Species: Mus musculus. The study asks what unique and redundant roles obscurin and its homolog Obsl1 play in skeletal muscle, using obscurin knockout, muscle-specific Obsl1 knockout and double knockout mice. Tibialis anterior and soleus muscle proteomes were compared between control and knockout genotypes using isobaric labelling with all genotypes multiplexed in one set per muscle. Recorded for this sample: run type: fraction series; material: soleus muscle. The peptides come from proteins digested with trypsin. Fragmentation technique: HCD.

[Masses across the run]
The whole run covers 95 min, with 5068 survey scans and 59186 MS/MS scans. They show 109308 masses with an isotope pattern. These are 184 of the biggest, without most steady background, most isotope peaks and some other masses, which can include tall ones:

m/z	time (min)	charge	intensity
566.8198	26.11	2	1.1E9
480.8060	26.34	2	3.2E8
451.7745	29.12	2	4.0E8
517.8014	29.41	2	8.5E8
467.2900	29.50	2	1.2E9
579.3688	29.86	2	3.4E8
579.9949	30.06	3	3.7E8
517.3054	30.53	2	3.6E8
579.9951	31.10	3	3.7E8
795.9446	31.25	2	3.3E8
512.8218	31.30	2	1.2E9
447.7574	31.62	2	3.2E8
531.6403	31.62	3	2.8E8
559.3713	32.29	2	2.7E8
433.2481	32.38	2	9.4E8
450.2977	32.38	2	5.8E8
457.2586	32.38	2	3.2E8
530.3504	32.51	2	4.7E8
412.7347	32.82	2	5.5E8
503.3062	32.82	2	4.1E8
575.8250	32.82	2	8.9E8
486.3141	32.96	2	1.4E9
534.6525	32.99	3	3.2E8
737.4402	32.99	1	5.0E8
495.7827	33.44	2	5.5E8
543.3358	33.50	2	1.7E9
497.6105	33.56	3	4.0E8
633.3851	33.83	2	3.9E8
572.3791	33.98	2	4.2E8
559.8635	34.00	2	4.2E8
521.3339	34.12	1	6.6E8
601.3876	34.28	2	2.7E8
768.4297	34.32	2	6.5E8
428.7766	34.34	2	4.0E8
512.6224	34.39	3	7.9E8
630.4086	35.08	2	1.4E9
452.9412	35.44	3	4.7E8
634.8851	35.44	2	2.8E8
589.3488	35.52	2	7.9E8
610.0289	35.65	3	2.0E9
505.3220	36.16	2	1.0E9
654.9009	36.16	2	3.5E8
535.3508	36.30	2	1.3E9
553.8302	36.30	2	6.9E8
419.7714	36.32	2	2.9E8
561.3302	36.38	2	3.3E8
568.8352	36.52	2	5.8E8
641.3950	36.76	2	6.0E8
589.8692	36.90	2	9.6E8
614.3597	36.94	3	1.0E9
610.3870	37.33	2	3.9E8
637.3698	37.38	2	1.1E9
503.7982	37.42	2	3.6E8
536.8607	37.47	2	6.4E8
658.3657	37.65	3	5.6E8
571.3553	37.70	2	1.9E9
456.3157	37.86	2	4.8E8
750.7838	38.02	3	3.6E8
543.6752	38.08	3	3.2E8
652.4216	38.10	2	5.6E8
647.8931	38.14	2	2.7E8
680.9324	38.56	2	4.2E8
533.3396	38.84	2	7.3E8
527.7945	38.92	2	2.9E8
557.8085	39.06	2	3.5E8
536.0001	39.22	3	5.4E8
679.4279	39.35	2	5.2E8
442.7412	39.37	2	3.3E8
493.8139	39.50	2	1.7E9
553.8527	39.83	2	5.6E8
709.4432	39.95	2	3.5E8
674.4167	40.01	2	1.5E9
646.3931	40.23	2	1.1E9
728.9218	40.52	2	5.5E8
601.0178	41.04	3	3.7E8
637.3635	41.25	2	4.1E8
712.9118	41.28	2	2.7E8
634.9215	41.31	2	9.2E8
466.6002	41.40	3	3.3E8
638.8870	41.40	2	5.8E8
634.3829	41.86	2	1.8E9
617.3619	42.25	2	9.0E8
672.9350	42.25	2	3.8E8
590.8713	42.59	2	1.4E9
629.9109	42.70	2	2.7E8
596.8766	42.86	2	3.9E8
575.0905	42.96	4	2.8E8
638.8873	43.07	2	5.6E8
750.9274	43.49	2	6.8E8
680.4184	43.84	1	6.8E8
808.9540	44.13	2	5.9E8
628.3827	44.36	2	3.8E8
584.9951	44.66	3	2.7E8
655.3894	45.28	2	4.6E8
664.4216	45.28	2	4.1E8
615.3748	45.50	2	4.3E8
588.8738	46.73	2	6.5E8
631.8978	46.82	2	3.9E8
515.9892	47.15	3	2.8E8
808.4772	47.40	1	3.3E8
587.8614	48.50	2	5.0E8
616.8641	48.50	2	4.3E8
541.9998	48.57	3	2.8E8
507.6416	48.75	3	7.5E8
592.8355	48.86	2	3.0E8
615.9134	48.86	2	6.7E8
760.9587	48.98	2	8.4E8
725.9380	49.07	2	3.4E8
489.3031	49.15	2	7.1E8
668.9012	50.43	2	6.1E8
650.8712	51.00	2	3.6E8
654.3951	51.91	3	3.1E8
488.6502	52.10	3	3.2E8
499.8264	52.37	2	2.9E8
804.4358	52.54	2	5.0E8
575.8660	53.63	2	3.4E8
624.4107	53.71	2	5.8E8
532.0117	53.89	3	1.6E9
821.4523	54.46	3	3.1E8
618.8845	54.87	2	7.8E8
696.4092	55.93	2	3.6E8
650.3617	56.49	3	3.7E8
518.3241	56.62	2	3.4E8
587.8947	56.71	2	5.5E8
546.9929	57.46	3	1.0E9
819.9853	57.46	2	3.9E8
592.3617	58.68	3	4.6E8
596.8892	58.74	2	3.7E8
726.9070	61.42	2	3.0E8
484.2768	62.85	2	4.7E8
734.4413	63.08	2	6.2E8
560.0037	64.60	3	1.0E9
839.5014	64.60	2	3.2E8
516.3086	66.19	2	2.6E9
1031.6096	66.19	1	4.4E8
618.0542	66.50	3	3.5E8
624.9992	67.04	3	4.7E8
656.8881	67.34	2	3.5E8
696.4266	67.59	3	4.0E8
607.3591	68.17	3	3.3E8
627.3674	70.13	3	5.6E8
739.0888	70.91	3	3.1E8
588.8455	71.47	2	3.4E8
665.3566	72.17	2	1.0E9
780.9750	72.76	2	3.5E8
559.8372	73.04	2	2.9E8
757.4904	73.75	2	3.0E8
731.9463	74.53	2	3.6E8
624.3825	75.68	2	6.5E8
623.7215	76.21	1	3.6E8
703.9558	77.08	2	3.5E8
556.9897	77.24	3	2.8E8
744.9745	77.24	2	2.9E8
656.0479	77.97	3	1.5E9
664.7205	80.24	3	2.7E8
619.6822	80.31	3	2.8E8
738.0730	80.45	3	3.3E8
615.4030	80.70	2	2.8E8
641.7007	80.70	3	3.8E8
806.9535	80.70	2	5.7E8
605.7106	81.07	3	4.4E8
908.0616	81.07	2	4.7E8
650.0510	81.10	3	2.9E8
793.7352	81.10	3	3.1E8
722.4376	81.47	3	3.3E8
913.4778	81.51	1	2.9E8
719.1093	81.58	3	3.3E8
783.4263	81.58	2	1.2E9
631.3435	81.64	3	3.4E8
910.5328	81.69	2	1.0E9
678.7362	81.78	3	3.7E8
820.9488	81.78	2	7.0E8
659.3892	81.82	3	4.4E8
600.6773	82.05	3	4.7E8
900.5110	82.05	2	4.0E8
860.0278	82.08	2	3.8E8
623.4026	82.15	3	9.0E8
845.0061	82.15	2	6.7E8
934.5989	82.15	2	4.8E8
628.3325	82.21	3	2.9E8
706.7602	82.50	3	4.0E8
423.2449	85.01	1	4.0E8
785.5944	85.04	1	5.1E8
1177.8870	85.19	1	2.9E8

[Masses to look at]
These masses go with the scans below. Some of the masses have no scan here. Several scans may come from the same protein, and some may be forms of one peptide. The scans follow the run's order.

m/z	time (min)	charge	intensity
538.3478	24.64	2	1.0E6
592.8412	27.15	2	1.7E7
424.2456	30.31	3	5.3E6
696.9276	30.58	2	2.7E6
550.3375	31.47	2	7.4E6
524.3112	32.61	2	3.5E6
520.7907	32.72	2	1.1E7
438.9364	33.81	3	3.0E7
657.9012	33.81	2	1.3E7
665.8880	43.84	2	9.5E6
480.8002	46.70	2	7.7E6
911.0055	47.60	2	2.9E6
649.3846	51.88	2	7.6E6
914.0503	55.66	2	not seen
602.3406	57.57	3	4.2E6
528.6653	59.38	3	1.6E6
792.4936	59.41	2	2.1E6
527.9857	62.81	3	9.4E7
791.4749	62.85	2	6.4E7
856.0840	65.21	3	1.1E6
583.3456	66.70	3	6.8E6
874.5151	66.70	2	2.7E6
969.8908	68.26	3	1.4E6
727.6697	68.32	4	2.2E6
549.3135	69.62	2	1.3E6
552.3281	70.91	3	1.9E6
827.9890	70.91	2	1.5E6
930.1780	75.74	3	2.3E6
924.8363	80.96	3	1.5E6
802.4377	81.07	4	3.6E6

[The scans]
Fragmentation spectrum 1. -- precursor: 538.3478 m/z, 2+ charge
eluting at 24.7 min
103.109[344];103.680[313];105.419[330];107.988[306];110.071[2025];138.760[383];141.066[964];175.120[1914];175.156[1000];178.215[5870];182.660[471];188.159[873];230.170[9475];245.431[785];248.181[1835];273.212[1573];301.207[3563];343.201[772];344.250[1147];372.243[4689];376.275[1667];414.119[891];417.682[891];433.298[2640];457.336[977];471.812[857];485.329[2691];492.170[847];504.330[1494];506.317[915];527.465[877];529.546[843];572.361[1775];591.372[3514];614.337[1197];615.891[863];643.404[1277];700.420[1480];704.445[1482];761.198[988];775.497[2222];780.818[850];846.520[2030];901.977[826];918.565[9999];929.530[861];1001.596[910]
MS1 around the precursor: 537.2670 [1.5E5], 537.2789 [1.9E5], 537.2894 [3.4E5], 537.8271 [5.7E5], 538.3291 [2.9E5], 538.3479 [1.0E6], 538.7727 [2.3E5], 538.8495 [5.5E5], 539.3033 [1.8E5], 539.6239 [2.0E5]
Proposed peptides:
1) (+229.16)-AALSAGK(+229.16) (confidence 99%)
From: 3-ketoacyl-CoA thiolase, mitochondrial (Acaa2, Q8BWT1) (or a close relative)
Fragment ions: 230.170 intact tag; 372.243 b(2); 301.207 b(1); 591.372 y(4); 485.329 b(3); 433.298 y(2); 775.497 y(6); 572.361 b(4); 376.275 y(1); 273.212 a(1); 504.330 y(3); 704.445 y(5); 700.420 b(6); 643.404 b(5); 344.250 a(2); 457.336 a(3)

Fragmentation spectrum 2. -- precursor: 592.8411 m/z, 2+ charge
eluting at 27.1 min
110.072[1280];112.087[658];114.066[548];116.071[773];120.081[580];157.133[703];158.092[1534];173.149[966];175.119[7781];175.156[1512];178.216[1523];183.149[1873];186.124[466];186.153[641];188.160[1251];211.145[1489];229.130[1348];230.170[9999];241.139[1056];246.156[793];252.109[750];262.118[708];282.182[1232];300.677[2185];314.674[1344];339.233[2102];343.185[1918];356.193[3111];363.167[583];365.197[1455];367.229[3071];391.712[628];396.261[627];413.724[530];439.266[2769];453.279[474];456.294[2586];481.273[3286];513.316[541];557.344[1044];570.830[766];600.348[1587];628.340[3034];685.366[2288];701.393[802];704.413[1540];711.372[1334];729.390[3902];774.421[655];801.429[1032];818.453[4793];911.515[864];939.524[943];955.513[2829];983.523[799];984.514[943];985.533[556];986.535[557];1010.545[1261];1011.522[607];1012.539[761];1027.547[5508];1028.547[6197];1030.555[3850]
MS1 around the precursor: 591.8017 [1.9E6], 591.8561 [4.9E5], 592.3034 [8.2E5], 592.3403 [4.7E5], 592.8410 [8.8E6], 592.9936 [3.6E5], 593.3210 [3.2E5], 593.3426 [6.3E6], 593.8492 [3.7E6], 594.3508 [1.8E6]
Proposed peptides:
1) (+229.16)-HNFTPLAR (confidence 99%)
From: 3-ketoacyl-CoA thiolase, mitochondrial (Acaa2, Q8BWT1)
Fragment ions: 230.170 intact tag; 175.119 y(1); 818.453 y(7); 729.390 b(4); 481.273 b(2); 356.193 b(4)-H2O^2; 367.229 b(1); 628.340 b(3); 439.266 y(4)-NH3; 456.294 y(4); 339.233 a(1); 183.149 PL-CO internal; 600.348 a(3); 704.413 y(6); 158.092 y(1)-NH3; 211.145 PL internal; 365.197 b(4)^2; 229.130 y(2)-NH3; 711.372 b(4)-H2O; 110.072 immonium H; 282.182 PLA internal; 557.344 y(5); 801.429 y(7)-NH3; 939.524 b(6); 701.393 a(4); 246.156 y(2); 262.118 NF internal; 112.087 immonium R-NH3; 363.167 NFT internal; 120.081 immonium F; 413.724 b(5)^2; 453.279 a(2)

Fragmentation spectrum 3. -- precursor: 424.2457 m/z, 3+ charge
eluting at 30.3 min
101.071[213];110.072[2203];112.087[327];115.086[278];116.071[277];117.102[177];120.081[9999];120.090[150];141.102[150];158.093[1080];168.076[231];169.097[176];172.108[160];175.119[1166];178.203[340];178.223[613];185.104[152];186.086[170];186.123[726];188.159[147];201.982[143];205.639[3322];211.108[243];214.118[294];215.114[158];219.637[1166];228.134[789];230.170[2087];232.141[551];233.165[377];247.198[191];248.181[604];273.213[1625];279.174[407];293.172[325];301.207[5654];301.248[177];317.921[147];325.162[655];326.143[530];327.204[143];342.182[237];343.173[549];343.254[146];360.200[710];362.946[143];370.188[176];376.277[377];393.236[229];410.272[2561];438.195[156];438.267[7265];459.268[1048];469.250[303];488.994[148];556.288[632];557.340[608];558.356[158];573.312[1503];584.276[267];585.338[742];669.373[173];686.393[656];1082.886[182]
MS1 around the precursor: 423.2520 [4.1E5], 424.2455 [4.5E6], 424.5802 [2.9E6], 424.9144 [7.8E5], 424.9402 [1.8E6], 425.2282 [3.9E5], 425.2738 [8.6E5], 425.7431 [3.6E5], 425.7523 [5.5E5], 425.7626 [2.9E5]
Proposed peptides:
1) (+229.16)-AHFLNVQGR (confidence 99%)
From: Iron-sulfur cluster assembly factor IBA57, mitochondrial (Iba57, Q8CAK1)
Fragment ions: 120.081 immonium F; 438.267 b(2); 301.207 b(1); 410.272 a(2); 110.072 immonium H; 230.170 intact tag; 273.213 a(1); 573.312 y(5); 175.119 y(1); 219.637 b(2)^2; 158.093 y(1)-NH3; 459.268 y(4); 228.134 LN internal; 585.338 b(3); 186.123 NV-CO internal; 360.200 y(3); 686.393 y(6); 556.288 y(5)-NH3; 557.340 a(3); 232.141 y(2); 343.173 y(3)-NH3; 112.087 immonium R-NH3; 293.172 b(3)^2; 214.118 NV internal; 101.071 immonium Q; 669.373 y(6)-NH3; 186.086 QG internal; 215.114 y(2)-NH3; 327.204 LNV internal

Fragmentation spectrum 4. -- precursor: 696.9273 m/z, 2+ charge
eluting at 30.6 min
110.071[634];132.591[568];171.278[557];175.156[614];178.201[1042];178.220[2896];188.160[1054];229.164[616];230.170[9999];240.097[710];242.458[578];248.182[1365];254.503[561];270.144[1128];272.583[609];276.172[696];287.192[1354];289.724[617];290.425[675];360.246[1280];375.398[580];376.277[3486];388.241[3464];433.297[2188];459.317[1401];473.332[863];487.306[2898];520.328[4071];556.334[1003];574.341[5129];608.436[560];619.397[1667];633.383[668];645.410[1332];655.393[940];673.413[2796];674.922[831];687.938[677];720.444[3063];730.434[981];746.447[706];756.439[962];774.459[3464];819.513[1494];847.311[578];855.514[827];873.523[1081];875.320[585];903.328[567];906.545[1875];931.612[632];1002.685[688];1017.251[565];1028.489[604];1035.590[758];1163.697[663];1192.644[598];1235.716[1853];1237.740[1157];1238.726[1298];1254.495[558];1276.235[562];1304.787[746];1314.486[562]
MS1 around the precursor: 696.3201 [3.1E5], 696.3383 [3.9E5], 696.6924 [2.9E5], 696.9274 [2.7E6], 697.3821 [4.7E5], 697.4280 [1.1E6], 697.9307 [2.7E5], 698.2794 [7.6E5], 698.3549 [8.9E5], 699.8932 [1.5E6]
Proposed peptides:
1) (+229.16)-GTVSVTVSGK(+229.16) (confidence 99%)
From: Plasminogen (Plg, P20918)
Fragment ions: 230.170 intact tag; 574.341 b(4); 520.328 y(3); 376.277 y(1); 388.241 b(2); 774.459 b(6); 720.444 y(5); 487.306 b(3); 673.413 b(5); 433.297 y(2); 906.545 y(7); 619.397 y(4); 819.513 y(6); 459.317 a(3); 287.192 b(1); 645.410 a(5); 360.246 a(2); 873.523 b(7); 556.334 b(4)-H2O; 756.439 b(6)-H2O; 655.393 b(5)-H2O; 855.514 b(7)-H2O

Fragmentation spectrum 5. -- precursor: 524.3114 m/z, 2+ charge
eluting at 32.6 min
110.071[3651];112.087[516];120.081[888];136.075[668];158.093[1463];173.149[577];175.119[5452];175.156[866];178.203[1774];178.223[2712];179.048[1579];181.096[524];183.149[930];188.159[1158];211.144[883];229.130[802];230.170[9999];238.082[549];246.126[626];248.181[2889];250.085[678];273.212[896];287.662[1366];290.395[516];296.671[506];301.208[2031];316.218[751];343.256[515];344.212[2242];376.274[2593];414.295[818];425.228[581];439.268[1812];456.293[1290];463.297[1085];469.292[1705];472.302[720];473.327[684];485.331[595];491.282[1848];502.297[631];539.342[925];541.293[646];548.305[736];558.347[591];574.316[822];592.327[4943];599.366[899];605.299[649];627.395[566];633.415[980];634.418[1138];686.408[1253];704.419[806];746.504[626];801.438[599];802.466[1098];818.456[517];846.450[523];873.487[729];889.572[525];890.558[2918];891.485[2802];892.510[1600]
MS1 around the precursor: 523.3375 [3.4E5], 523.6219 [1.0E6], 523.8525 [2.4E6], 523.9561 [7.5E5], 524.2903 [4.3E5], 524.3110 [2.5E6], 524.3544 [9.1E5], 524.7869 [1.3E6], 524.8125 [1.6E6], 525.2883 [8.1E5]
Against scan 2, this peptide measures about 137.06 Da lighter. Recurring here: that scan's y(1), y(4) and y(6). Shifted by that mass: scan 2's b(2) to 344.212 (b(1) here), b(3) to 491.282 (b(2) here), b(4) to 592.327 (b(3) here), b(6) to 802.466 (b(5) here).
Proposed peptides:
1) (+229.16)-NFTPLAR (confidence 95%)
From: 3-ketoacyl-CoA thiolase, mitochondrial (Acaa2, Q8BWT1) (or a close relative)
Fragment ions: 230.170 intact tag; 175.119 y(1); 592.327 b(3); 344.212 b(1); 491.282 b(2); 439.268 y(4)-NH3; 158.093 y(1)-NH3; 456.293 y(4); 686.408 y(6)-H2O; 802.466 b(5); 120.081 immonium F; 574.316 b(3)-H2O; 704.419 y(6); 229.130 y(2)-NH3; 316.218 a(1); 112.087 immonium R-NH3

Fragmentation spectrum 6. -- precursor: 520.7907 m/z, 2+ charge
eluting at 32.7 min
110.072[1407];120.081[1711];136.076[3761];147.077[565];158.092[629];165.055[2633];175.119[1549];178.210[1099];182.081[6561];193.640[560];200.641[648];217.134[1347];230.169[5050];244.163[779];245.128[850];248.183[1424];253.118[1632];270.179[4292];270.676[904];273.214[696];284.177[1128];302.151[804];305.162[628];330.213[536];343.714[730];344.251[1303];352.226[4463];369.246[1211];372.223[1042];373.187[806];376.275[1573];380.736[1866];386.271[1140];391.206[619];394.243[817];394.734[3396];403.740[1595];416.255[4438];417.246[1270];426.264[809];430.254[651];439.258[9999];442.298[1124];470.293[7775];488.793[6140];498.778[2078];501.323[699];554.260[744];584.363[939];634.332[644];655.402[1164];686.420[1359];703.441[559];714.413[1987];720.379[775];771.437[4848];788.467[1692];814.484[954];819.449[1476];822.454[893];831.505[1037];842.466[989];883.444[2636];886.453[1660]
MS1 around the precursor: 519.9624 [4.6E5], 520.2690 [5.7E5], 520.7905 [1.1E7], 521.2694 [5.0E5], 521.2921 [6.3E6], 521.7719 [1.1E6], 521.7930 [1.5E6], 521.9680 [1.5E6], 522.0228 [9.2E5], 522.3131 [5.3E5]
Proposed peptides:
1) (+229.16)-RTPFGAY (confidence 98%)
From: 3-ketoacyl-CoA thiolase, mitochondrial (Acaa2, Q8BWT1)
Fragment ions: 470.293 b(2)-NH3; 182.081 y(1); 230.169 intact tag; 771.437 b(5)-NH3; 136.076 immonium Y; 394.734 b(5)^2; 714.413 b(4)-NH3; 120.081 immonium F; 788.467 b(5); 253.118 y(2); 386.271 b(1); 842.466 b(6)-NH3; 373.187 PFGA internal; 302.151 PFG internal; 554.260 y(5); 430.254 b(6)^2

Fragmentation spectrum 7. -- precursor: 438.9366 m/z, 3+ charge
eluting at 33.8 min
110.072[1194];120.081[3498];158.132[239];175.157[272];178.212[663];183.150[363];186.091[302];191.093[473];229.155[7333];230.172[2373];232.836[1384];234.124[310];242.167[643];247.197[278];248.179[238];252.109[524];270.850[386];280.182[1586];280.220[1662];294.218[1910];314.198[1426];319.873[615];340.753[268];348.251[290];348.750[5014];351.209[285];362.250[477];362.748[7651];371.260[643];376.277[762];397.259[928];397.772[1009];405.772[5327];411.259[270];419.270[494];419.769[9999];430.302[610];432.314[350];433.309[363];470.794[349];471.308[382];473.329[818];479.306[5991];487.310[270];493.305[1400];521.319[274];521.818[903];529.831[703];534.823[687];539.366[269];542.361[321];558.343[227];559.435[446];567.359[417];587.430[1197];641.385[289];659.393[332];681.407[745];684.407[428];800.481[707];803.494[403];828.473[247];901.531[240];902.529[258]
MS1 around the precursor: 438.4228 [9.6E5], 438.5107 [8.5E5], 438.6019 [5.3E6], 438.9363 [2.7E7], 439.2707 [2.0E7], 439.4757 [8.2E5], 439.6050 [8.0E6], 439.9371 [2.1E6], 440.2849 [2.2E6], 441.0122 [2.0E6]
Proposed peptides:
1) (+229.16)-K(+229.16)HNFTPL (confidence 85%)
2) anything else (confidence 15%)
From: 3-ketoacyl-CoA thiolase, mitochondrial (Acaa2, Q8BWT1)
Fragment ions: 419.769 b(3)^2; 362.748 b(2)^2; 229.155 y(2); 120.081 immonium F; 230.172 intact tag; 294.218 b(1)^2; 493.305 b(4)^2; 587.430 b(1); 110.072 immonium H; 534.823 b(5)-H2O^2; 252.109 HN internal; 559.435 a(1); 411.259 b(3)-NH3^2

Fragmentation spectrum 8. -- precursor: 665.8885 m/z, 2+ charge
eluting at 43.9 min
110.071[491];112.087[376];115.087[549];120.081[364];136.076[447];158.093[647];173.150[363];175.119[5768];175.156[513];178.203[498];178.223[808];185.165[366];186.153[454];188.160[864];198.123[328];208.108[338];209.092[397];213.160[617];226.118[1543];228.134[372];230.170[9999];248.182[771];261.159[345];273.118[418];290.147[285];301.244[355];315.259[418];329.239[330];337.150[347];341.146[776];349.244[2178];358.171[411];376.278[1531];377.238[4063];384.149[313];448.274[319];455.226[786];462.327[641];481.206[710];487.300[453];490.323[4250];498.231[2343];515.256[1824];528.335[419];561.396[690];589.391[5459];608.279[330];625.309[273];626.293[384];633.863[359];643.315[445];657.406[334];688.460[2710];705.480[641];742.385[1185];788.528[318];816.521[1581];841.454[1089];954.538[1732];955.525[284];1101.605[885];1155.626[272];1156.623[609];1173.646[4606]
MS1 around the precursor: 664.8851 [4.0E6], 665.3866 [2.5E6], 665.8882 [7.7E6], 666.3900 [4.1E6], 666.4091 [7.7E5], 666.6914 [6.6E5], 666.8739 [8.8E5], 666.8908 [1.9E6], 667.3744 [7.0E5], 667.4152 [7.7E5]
Proposed peptides:
1) (+229.16)-FLVVQPQDR (confidence 99%)
From: Phosphorylase b kinase gamma catalytic chain, skeletal muscle/heart isoform (Phkg1, P07934)
Fragment ions: 230.170 intact tag; 175.119 y(1); 589.391 b(3); 490.323 b(2); 377.238 b(1); 688.460 b(4); 498.231 y(4)-NH3; 349.244 a(1); 515.256 y(4); 954.538 y(8); 816.521 b(5); 226.118 QP internal; 742.385 y(6); 841.454 y(7); 341.146 PQD internal; 561.396 a(3); 158.093 y(1)-NH3; 462.327 a(2); 213.160 LV internal; 643.315 y(5); 273.118 y(2)-NH3; 626.293 y(5)-NH3; 112.087 immonium R-NH3; 228.134 VQ internal; 185.165 LV-CO internal; 120.081 immonium F; 198.123 QP-CO internal; 788.528 a(5); 290.147 y(2); 625.309 y(5)-H2O

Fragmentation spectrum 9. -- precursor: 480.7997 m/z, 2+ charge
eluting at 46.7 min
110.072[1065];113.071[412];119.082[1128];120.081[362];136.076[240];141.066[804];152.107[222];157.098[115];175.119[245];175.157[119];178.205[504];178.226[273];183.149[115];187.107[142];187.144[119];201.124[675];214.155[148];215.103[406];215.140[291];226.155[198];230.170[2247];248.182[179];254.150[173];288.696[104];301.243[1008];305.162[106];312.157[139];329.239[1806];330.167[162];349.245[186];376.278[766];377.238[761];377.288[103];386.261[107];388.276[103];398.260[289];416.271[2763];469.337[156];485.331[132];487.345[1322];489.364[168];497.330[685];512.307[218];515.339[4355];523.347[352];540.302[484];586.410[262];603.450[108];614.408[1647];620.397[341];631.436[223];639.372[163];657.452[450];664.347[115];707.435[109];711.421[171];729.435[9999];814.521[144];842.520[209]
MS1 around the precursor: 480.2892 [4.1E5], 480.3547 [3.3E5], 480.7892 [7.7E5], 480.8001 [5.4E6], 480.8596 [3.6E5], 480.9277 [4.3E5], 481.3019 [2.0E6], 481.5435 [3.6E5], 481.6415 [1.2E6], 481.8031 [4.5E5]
Proposed peptides: no reliable match

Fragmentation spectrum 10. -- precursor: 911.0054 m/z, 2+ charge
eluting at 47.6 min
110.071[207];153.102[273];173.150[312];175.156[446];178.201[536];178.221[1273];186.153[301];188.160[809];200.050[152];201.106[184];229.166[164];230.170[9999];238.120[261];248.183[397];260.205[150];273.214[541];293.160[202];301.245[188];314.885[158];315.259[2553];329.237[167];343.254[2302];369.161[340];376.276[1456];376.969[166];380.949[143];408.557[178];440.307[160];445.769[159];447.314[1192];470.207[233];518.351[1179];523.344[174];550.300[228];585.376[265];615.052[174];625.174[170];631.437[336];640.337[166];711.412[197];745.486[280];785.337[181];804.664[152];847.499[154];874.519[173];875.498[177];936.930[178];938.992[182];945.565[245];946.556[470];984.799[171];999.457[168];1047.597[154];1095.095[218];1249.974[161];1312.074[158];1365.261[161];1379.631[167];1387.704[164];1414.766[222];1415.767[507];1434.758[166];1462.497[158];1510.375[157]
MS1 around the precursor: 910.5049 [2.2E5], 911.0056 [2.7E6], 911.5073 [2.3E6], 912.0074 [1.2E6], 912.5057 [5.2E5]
Proposed peptides:
1) (+229.16)-LPMGM(+15.99)TAENLAAK(+229.16) (confidence 50%)
2) (+229.16)-LPM(+15.99)GMTAENLAAK(+229.16) (confidence 45%)
The site of the modification is ambiguous.
From: 3-ketoacyl-CoA thiolase, mitochondrial (Acaa2, Q8BWT1)
Fragment ions under the best match: 230.170 intact tag; 315.259 a(1); 343.254 b(1); 376.276 y(1); 447.314 y(2); 518.351 y(3); 631.437 y(4); 745.486 y(5); 945.565 y(7); 1414.766 y(12)-CH4SO; 711.412 b(5)-CH4SO; 874.519 y(6); 440.307 b(2)

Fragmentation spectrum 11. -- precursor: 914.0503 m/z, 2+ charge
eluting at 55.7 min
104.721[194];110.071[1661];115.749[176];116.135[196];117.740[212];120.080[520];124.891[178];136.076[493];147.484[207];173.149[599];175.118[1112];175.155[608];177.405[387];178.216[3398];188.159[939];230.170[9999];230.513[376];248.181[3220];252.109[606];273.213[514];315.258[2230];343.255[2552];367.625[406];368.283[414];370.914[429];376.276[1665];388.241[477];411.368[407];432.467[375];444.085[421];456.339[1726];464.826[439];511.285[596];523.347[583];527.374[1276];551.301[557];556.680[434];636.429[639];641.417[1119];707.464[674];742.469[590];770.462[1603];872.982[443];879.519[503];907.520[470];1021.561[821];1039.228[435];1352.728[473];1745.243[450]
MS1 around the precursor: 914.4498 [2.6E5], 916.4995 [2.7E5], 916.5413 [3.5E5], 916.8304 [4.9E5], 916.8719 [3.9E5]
Proposed peptides:
1) (+229.16)-ILANEHNVALFK(+229.16) (confidence 99%)
From: Importin-5 (Ipo5, Q8BKC5)
Fragment ions: 230.170 intact tag; 343.255 b(1); 315.258 a(1); 456.339 b(2); 376.276 y(1); 110.071 immonium H; 770.462 b(5); 527.374 b(3); 641.417 b(4); 1021.561 b(7); 707.464 y(4); 636.429 y(3); 511.285 b(7)^2; 742.469 a(5); 523.347 y(2); 120.080 immonium F; 907.520 b(6)

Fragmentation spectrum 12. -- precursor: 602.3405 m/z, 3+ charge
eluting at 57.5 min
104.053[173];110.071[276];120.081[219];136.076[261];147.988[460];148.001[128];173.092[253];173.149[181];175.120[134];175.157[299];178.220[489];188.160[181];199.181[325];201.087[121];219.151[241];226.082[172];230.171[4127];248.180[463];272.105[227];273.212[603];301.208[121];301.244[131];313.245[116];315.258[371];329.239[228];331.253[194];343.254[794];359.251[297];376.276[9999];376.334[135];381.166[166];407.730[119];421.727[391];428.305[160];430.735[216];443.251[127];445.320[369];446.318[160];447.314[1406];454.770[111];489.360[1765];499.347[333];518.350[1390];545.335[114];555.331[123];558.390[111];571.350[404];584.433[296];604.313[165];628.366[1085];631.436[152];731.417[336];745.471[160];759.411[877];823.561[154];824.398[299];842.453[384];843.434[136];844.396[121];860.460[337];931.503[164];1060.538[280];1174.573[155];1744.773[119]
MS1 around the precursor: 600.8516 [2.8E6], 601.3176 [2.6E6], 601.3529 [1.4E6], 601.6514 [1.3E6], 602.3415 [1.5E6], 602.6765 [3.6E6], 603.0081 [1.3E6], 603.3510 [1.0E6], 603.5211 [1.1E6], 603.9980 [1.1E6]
Proposed peptides:
1) (+229.16)-LPMGMTAENLAAK(+229.16) (confidence 99%)
From: 3-ketoacyl-CoA thiolase, mitochondrial (Acaa2, Q8BWT1)
Fragment ions: 376.276 y(1); 230.171 intact tag; 447.314 y(2); 518.350 y(3); 628.366 b(4); 759.411 b(5); 343.254 b(1); 571.350 b(3); 842.453 b(6)-H2O; 315.258 a(1); 860.460 b(6); 731.417 a(5); 359.251 y(1)-NH3; 1060.538 b(8); 173.092 TA internal; 104.053 immonium M; 931.503 b(7); 745.471 y(5); 1174.573 b(9); 631.436 y(4); 201.087 AE internal

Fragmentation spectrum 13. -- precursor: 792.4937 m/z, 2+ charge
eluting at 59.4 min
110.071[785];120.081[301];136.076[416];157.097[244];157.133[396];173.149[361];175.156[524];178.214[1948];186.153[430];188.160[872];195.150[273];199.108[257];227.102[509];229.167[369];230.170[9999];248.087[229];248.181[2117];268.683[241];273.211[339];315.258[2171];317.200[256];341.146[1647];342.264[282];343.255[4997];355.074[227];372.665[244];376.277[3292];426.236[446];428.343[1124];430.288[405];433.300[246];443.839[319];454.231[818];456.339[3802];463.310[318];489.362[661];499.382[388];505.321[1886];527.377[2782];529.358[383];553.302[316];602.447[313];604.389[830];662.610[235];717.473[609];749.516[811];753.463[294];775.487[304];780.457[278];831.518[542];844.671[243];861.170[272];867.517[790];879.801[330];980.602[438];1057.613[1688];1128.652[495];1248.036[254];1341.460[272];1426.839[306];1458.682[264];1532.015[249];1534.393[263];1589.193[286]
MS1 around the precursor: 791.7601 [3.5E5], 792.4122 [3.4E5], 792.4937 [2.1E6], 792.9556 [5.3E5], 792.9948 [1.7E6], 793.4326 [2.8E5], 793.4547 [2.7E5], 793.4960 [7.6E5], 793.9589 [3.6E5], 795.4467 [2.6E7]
Proposed peptides:
1) (+229.16)-LLAPENLVEK(+229.16) (confidence 99%)
From: Atlastin-2 (Atl2, Q6PA06)
Fragment ions: 230.170 intact tag; 343.255 b(1); 456.339 b(2); 376.277 y(1); 527.377 b(3); 315.258 a(1); 505.321 y(2); 1057.613 y(7); 341.146 PEN internal; 428.343 a(2); 604.389 y(3); 454.231 PENL internal; 867.517 b(6); 717.473 y(4); 831.518 y(5); 227.102 PE internal; 1128.652 y(8); 980.602 b(7); 499.382 a(3); 553.302 PENLV internal; 199.108 PE-CO internal

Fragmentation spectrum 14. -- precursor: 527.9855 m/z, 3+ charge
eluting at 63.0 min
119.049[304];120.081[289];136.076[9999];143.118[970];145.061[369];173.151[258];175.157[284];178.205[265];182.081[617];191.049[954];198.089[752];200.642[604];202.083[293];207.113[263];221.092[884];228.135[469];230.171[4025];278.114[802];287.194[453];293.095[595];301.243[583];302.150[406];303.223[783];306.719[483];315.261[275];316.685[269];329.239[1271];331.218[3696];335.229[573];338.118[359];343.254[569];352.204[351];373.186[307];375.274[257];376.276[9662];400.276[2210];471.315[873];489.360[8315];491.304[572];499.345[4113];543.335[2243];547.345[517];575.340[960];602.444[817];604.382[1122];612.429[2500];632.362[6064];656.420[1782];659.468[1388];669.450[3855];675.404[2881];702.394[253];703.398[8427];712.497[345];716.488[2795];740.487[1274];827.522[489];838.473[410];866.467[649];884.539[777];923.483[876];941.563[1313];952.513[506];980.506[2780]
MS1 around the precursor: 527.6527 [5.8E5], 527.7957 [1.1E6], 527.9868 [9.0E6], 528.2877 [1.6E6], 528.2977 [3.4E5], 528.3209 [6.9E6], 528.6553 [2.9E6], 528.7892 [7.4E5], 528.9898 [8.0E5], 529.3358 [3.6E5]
Proposed peptides:
1) (+229.16)-TPFGAYGGLLK(+229.16) (confidence 99%)
From: 3-ketoacyl-CoA thiolase, mitochondrial (Acaa2, Q8BWT1)
Fragment ions: 136.076 immonium Y; 376.276 y(1); 703.398 b(5); 489.360 y(2); 632.362 b(4); 230.171 intact tag; 331.218 b(1); 675.404 a(5); 716.488 y(5); 980.506 b(8); 400.276 a(2); 659.468 y(4); 575.340 b(3); 221.092 YG internal; 923.483 b(7); 602.444 y(3); 278.114 YGG internal; 303.223 a(1); 866.467 b(6); 547.345 a(3); 952.513 a(8); 228.135 GGL internal; 838.473 a(6); 302.150 PFG internal; 373.186 PFGA internal; 120.081 immonium F

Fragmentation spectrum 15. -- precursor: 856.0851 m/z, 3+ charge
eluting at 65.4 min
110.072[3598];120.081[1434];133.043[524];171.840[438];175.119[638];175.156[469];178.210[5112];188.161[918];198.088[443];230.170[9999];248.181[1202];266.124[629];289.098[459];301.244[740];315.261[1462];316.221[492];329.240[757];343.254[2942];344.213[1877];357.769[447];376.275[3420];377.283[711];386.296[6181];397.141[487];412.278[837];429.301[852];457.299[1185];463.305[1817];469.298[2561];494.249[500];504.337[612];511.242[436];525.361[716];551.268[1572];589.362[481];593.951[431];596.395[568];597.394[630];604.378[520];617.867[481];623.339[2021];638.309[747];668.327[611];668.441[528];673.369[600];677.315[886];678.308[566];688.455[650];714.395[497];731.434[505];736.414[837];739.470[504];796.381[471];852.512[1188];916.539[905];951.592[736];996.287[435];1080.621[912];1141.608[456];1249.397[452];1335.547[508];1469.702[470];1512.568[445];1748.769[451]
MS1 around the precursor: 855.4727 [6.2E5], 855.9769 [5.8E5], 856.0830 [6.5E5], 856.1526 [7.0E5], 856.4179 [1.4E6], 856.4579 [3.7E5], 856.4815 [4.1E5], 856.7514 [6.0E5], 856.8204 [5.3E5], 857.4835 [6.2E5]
Proposed peptides:
1) (+229.16)-LC(+47.98)GSGFQSIVSGC(+57.02)QEIC(+57.02)SK(+229.16) (confidence 40%)
2) anything else (confidence 60%)
From: 3-ketoacyl-CoA thiolase, mitochondrial (Acaa2, Q8BWT1), if the peptide is right
Fragment ions: 230.170 intact tag; 376.275 y(1); 343.254 b(1); 623.339 y(3); 463.305 y(2); 551.268 b(3); 315.261 a(1); 120.081 immonium F; 677.315 b(5)-H2O; 736.414 y(4); 638.309 b(4); 133.043 immonium C(cam); 494.249 b(2)

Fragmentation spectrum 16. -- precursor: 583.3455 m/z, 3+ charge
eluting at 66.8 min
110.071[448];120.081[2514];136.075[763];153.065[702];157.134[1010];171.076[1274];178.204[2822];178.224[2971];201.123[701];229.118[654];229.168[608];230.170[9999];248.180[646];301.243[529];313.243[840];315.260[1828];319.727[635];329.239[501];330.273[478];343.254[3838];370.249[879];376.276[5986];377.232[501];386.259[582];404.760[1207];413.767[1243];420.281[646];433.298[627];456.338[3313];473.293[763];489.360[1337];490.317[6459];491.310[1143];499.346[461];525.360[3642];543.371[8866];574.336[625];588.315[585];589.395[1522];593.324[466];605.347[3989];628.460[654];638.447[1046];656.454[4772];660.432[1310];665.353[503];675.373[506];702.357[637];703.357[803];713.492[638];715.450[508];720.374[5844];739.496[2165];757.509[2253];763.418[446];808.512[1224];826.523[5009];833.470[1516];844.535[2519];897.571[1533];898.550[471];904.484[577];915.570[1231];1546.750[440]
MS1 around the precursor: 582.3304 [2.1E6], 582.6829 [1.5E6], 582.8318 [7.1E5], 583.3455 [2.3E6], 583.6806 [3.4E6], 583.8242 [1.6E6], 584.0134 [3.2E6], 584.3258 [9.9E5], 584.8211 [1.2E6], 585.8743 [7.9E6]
Proposed peptides:
1) (+229.16)-LISLTSALDDNK(+229.16) (confidence 99%)
From: Mitochondrial proton/calcium exchanger protein (Letm1, Q9Z2I0)
Fragment ions: 230.170 intact tag; 543.371 b(3); 490.317 y(2); 376.276 y(1); 720.374 y(4); 826.523 b(6)-H2O; 656.454 b(4); 605.347 y(3); 343.254 b(1); 525.360 b(3)-H2O; 456.338 b(2); 844.535 b(6); 757.509 b(5); 739.496 b(5)-H2O; 315.260 a(1); 897.571 b(7)-H2O; 915.570 b(7); 638.447 b(4)-H2O; 473.293 y(2)-NH3; 201.123 IS internal; 229.118 LD internal; 628.460 a(4); 702.357 y(4)-H2O; 588.315 y(3)-NH3; 904.484 y(6)

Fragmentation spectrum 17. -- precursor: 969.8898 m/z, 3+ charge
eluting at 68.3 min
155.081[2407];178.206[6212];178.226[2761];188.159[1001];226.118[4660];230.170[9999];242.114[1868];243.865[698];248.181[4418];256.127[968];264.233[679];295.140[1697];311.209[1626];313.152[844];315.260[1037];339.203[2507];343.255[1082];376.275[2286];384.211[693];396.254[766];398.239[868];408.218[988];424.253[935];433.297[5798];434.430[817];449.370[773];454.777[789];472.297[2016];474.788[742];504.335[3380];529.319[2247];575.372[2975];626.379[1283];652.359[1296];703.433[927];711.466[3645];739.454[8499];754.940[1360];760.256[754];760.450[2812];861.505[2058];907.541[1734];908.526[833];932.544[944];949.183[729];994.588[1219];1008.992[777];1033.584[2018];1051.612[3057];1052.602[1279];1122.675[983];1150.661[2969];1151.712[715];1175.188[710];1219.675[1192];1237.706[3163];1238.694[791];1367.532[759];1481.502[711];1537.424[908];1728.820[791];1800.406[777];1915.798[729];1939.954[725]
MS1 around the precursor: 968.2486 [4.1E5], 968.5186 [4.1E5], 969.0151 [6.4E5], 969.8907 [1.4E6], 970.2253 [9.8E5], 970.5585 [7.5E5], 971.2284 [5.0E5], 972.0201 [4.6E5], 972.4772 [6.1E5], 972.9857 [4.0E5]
Proposed peptides:
1) (+229.16)-LEGPLPASGVSPGAIVTVTATGQAAGK(+229.16) (confidence 99%)
From: Iron-sulfur cluster assembly factor IBA57, mitochondrial (Iba57, Q8CAK1)
Fragment ions: 230.170 intact tag; 739.454 b(5); 433.297 y(2); 226.118 PGA internal; 711.466 a(5); 504.335 y(3); 1237.706 b(11); 1051.612 b(9); 575.372 y(4); 1150.661 b(10); 760.450 y(6); 339.203 PGAI internal; 155.081 GP internal; 376.275 y(1); 529.319 b(3); 861.505 y(7); 1033.584 y(9); 472.297 b(2); 242.114 SPG internal; 907.541 b(7); 626.379 b(4); 994.588 b(8); 1219.675 b(11)-H2O; 343.255 b(1); 315.260 a(1); 1122.675 a(10); 932.544 y(8); 703.433 y(5); 313.152 PASG internal

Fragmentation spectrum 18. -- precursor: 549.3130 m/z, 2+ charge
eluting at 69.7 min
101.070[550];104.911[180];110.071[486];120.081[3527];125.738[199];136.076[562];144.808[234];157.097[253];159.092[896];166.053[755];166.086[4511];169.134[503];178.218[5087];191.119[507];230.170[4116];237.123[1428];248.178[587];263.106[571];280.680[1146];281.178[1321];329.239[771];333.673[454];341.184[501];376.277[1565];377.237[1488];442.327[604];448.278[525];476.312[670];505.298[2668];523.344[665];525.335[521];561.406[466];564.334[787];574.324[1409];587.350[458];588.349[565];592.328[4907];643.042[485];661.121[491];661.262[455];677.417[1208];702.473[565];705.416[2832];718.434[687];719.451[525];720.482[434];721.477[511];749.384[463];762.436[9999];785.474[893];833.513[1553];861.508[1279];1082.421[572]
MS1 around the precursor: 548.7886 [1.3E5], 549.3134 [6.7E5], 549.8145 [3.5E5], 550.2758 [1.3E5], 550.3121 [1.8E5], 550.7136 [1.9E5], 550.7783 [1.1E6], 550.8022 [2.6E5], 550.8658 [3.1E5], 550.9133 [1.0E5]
Proposed peptides:
1) (+229.16)-FQSLGVAF (confidence 99%)
From: Ras-related protein Rab-7a (Rab7a, P51150)
Fragment ions: 762.436 b(5); 592.328 b(3); 166.086 y(1); 230.170 intact tag; 120.081 immonium F; 705.416 b(4); 505.298 b(2); 833.513 a(6); 377.237 b(1); 237.123 y(2); 574.324 b(3)-H2O; 861.508 b(6); 677.417 a(4); 564.334 a(3); 101.070 immonium Q; 157.097 GV internal

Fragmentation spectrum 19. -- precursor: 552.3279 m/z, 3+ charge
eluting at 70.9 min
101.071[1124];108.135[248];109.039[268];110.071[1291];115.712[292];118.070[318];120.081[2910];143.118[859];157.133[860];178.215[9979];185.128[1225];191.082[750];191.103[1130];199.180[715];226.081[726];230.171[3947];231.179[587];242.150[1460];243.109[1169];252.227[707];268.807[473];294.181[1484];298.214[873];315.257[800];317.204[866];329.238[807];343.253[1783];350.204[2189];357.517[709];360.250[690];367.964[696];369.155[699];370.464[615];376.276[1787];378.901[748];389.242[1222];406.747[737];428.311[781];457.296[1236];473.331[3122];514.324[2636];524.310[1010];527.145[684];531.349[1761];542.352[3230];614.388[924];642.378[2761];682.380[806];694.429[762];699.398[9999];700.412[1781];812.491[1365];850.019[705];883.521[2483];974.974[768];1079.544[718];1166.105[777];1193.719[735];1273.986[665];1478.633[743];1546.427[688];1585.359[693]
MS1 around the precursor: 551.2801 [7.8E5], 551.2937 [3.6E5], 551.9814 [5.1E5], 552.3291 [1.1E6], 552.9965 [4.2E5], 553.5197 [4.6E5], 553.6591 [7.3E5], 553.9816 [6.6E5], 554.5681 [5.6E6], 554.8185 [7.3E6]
Proposed peptides:
1) (+229.16)-IGGGQGIALIIQNTA (confidence 99%)
From: 3-ketoacyl-CoA thiolase, mitochondrial (Acaa2, Q8BWT1)
Fragment ions: 699.398 b(6); 230.171 intact tag; 642.378 b(5); 514.324 b(4); 883.521 b(8); 343.253 b(1); 242.150 GIA internal; 812.491 b(7); 457.296 b(3); 243.109 GGQ internal; 191.103 y(2); 101.071 immonium Q; 298.214 IAL internal; 682.380 b(6)-NH3; 315.257 a(1)

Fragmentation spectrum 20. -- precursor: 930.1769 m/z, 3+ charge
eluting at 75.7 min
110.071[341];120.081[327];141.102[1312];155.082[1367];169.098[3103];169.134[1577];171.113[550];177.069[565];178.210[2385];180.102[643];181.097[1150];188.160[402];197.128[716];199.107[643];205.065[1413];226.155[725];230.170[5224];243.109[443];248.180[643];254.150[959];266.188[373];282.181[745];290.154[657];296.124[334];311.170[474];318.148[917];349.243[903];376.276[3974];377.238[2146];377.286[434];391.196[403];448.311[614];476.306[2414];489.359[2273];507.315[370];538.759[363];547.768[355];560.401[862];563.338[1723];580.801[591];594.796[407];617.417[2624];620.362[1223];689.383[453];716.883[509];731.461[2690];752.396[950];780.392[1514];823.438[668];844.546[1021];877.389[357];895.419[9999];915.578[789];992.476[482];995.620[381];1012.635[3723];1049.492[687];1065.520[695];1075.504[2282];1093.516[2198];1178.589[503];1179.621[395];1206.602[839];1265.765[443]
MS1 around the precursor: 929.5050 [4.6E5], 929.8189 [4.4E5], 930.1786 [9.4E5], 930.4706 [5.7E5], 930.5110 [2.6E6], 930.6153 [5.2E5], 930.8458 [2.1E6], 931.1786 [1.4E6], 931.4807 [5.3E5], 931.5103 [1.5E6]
Proposed peptides:
1) (+229.16)-FVSGC(+57.02)DPTIM(+15.99)GIGPVPAINGALK(+229.16) (confidence 98%)
From: 3-ketoacyl-CoA thiolase, mitochondrial (Acaa2, Q8BWT1)
Fragment ions: 895.419 b(6); 230.170 intact tag; 376.276 y(1); 1012.635 y(8); 169.098 PA internal; 731.461 y(5); 617.417 y(4); 476.306 b(2); 1075.504 b(8)-H2O; 489.359 y(2); 1093.516 b(8); 377.238 b(1); 563.338 b(3); 169.134 PV-CO internal; 780.392 b(5); 205.065 M(+15.99)G internal; 155.082 GP internal; 141.102 PA-CO internal; 620.362 b(4); 181.097 PT-H2O internal; 844.546 y(6); 254.150 GPV internal; 752.396 a(5); 318.148 IM(+15.99)G internal; 349.243 a(1); 560.401 y(3); 1206.602 b(9); 915.578 y(7); 282.181 PAI internal; 197.128 PV internal; 1065.520 a(8); 199.107 PT internal; 448.311 a(2); 177.069 M(+15.99)G-CO internal; 171.113 GI internal; 992.476 b(7); 1265.765 y(11); 243.109 NGA internal; 995.620 y(8)-NH3; 120.081 immonium F

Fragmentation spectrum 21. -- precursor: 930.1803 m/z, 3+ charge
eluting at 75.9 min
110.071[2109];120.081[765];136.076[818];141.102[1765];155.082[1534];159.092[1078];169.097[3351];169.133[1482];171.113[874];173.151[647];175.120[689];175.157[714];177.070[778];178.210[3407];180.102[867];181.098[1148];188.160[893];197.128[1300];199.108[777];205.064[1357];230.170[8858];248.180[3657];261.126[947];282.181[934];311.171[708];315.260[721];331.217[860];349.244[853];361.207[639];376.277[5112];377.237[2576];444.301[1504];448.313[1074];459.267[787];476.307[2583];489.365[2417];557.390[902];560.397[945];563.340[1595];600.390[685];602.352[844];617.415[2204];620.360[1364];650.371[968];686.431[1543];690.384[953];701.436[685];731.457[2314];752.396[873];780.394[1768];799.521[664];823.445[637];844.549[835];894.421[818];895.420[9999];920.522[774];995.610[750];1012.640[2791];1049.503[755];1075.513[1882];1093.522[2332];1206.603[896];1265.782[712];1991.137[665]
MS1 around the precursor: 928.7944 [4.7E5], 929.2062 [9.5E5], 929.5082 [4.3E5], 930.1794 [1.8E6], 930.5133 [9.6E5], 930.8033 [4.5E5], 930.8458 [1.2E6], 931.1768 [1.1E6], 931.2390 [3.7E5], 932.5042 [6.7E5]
The same precursor as scan 20 and at about the same time. Recurring here: that scan's y(1), y(2), y(3), y(4), y(5), y(6), y(8) and y(11).
Proposed peptides:
1) (+229.16)-FVSGC(+57.02)DPTIM(+15.99)GIGPVPAINGALK(+229.16) (confidence 98%)
From: 3-ketoacyl-CoA thiolase, mitochondrial (Acaa2, Q8BWT1)
Fragment ions: 895.420 b(6); 230.170 intact tag; 376.277 y(1); 169.097 PA internal; 1012.640 y(8); 476.307 b(2); 377.237 b(1); 489.365 y(2); 1093.522 b(8); 731.457 y(5); 617.415 y(4); 1075.513 b(8)-H2O; 780.394 b(5); 141.102 PA-CO internal; 563.340 b(3); 155.082 GP internal; 169.133 PV-CO internal; 620.360 b(4); 205.064 M(+15.99)G internal; 197.128 PV internal; 181.098 PT-H2O internal; 448.313 a(2); 261.126 IM(+15.99) internal; 560.397 y(3); 282.181 PAI internal; 1206.603 b(9); 171.113 GI internal; 752.396 a(5); 349.244 a(1); 602.352 b(4)-H2O; 844.549 y(6); 177.070 M(+15.99)G-CO internal; 199.108 PT internal; 120.081 immonium F; 995.610 y(8)-NH3; 1265.782 y(11); 600.390 y(4)-NH3; 1991.137 y(18)-H2O

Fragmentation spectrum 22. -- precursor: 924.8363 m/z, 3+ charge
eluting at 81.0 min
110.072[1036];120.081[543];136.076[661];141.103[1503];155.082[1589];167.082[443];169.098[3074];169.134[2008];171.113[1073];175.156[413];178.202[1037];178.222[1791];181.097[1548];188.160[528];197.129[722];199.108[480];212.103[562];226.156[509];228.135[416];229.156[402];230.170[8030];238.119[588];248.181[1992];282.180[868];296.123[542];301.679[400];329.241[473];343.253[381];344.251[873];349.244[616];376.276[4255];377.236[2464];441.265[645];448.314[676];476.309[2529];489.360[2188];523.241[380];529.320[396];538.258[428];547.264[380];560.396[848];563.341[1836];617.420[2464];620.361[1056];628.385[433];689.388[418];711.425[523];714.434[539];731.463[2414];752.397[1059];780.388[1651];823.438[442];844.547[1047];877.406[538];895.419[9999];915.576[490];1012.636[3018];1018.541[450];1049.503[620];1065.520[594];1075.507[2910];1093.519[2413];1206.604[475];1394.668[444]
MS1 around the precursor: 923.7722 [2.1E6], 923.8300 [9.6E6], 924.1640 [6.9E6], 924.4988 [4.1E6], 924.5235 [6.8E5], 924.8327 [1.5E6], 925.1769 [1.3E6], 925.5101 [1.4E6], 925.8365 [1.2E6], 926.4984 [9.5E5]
Against scan 20, this peptide measures about 16.02 Da lighter. Recurring here: that scan's y(1), y(2), y(3), y(4), y(5), y(6), y(7) and y(8).
Proposed peptides:
1) (+229.16)-FVSGC(+57.02)DPTIMGIGPVPAINGALK(+229.16) (confidence 90%)
From: 3-ketoacyl-CoA thiolase, mitochondrial (Acaa2, Q8BWT1)
Fragment ions: 895.419 b(6); 230.170 intact tag; 376.276 y(1); 169.098 PA internal; 1012.636 y(8); 1075.507 b(8)-H2O; 476.309 b(2); 377.236 b(1); 617.420 y(4); 731.463 y(5); 1093.519 b(8); 489.360 y(2); 169.134 PV-CO internal; 563.341 b(3); 780.388 b(5); 155.082 GP internal; 181.097 PT-H2O internal; 141.103 PA-CO internal; 171.113 GI internal; 752.397 a(5); 620.361 b(4); 844.547 y(6); 282.180 PAI internal; 560.396 y(3); 197.129 PV internal; 448.314 a(2); 349.244 a(1); 1065.520 a(8); 120.081 immonium F; 714.434 y(5)-NH3; 877.406 b(6)-H2O; 915.576 y(7); 199.108 PT internal; 1206.604 b(9); 1394.668 b(11); 228.135 IN internal

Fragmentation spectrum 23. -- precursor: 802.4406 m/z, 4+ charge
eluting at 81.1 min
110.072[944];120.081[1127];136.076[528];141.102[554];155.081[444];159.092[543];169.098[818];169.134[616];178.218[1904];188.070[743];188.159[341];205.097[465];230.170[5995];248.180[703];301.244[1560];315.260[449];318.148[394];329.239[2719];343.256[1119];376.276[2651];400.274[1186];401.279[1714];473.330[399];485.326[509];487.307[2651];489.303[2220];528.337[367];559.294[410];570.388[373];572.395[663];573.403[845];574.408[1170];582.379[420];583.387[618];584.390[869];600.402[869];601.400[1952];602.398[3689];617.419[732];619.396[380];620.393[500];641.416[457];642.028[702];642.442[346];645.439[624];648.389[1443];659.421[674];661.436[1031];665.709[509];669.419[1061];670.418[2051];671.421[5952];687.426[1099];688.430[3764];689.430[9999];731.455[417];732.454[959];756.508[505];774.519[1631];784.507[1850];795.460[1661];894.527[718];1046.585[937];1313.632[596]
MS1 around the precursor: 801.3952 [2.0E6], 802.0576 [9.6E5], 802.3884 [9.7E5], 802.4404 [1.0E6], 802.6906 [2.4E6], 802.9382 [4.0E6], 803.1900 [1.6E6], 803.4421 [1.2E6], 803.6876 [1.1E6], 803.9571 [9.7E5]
Against scan 21, this peptide measures about 418.21 Da heavier. Shared peaks include scan 21's y(1), y(4) and y(5). Shifted by that mass: scan 21's b(1) to 795.460 (b(5) here), b(2) to 894.527 (b(6) here), b(6) to 1313.632 (b(10) here).
Proposed peptides:
1) (+229.16)-VVGYFVSGC(+57.02)DPTIM(+15.99)GIGPVPAINGALK(+229.16) (confidence 90%)
From: 3-ketoacyl-CoA thiolase, mitochondrial (Acaa2, Q8BWT1)
Fragment ions: 230.170 intact tag; 329.239 b(1); 376.276 y(1); 795.460 b(5); 301.244 a(1); 648.389 b(4); 120.081 immonium F; 617.419 y(4); 894.527 b(6); 1313.632 b(10); 136.076 immonium Y; 485.326 b(3); 620.393 a(4); 731.455 y(5)

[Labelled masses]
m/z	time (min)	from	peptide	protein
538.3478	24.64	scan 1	(+229.16)-AALSAGK(+229.16)	Acaa2 (or a close relative)
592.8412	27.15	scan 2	(+229.16)-HNFTPLAR	Acaa2
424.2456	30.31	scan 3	(+229.16)-AHFLNVQGR	Iba57
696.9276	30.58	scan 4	(+229.16)-GTVSVTVSGK(+229.16)	Plg
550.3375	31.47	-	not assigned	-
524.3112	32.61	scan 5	(+229.16)-NFTPLAR	Acaa2 (or a close relative)
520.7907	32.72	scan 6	(+229.16)-RTPFGAY	Acaa2
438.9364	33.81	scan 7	(+229.16)-K(+229.16)HNFTPL	Acaa2
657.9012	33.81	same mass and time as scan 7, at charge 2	(+229.16)-K(+229.16)HNFTPL	Acaa2
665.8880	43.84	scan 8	(+229.16)-FLVVQPQDR	Phkg1
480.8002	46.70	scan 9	not assigned	-
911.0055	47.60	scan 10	(+229.16)-LPMGM(+15.99)TAENLAAK(+229.16) (site uncertain)	Acaa2
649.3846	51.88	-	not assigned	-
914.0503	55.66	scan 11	(+229.16)-ILANEHNVALFK(+229.16)	Ipo5
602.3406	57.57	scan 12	(+229.16)-LPMGMTAENLAAK(+229.16)	Acaa2
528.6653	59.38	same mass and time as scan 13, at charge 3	(+229.16)-LLAPENLVEK(+229.16)	Atl2
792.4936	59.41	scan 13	(+229.16)-LLAPENLVEK(+229.16)	Atl2
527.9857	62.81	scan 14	(+229.16)-TPFGAYGGLLK(+229.16)	Acaa2
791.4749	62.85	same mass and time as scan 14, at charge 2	(+229.16)-TPFGAYGGLLK(+229.16)	Acaa2
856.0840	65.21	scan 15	(+229.16)-LC(+47.98)GSGFQSIVSGC(+57.02)QEIC(+57.02)SK(+229.16) (only a guess)	Acaa2, if the peptide is right
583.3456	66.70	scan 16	(+229.16)-LISLTSALDDNK(+229.16)	Letm1
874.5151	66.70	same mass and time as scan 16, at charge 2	(+229.16)-LISLTSALDDNK(+229.16)	Letm1
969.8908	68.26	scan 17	(+229.16)-LEGPLPASGVSPGAIVTVTATGQAAGK(+229.16)	Iba57
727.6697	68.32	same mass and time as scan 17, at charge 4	(+229.16)-LEGPLPASGVSPGAIVTVTATGQAAGK(+229.16)	Iba57
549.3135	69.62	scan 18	(+229.16)-FQSLGVAF	Rab7a
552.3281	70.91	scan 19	(+229.16)-IGGGQGIALIIQNTA	Acaa2
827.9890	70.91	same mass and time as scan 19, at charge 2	(+229.16)-IGGGQGIALIIQNTA	Acaa2
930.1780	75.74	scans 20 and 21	(+229.16)-FVSGC(+57.02)DPTIM(+15.99)GIGPVPAINGALK(+229.16)	Acaa2
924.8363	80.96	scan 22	(+229.16)-FVSGC(+57.02)DPTIMGIGPVPAINGALK(+229.16)	Acaa2
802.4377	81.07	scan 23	(+229.16)-VVGYFVSGC(+57.02)DPTIM(+15.99)GIGPVPAINGALK(+229.16)	Acaa2

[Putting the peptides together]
- Scans 1, 2, 5, 6, 7, 10, 12, 14, 19, 20, 21, 22 and 23: 10 peptides of 3-ketoacyl-CoA thiolase, mitochondrial (Acaa2, Q8BWT1). These scans cover residues 14-25, 39-45, 159-171, 270-305 and 383-397 of its 397 residues. 2 of the peptides could also come from a close relative. Scan 15 may belong here too.
- Scans 3 and 17: 2 peptides of Iron-sulfur cluster assembly factor IBA57, mitochondrial (Iba57, Q8CAK1). These scans cover residues 97-105 and 285-311 of its 358 residues.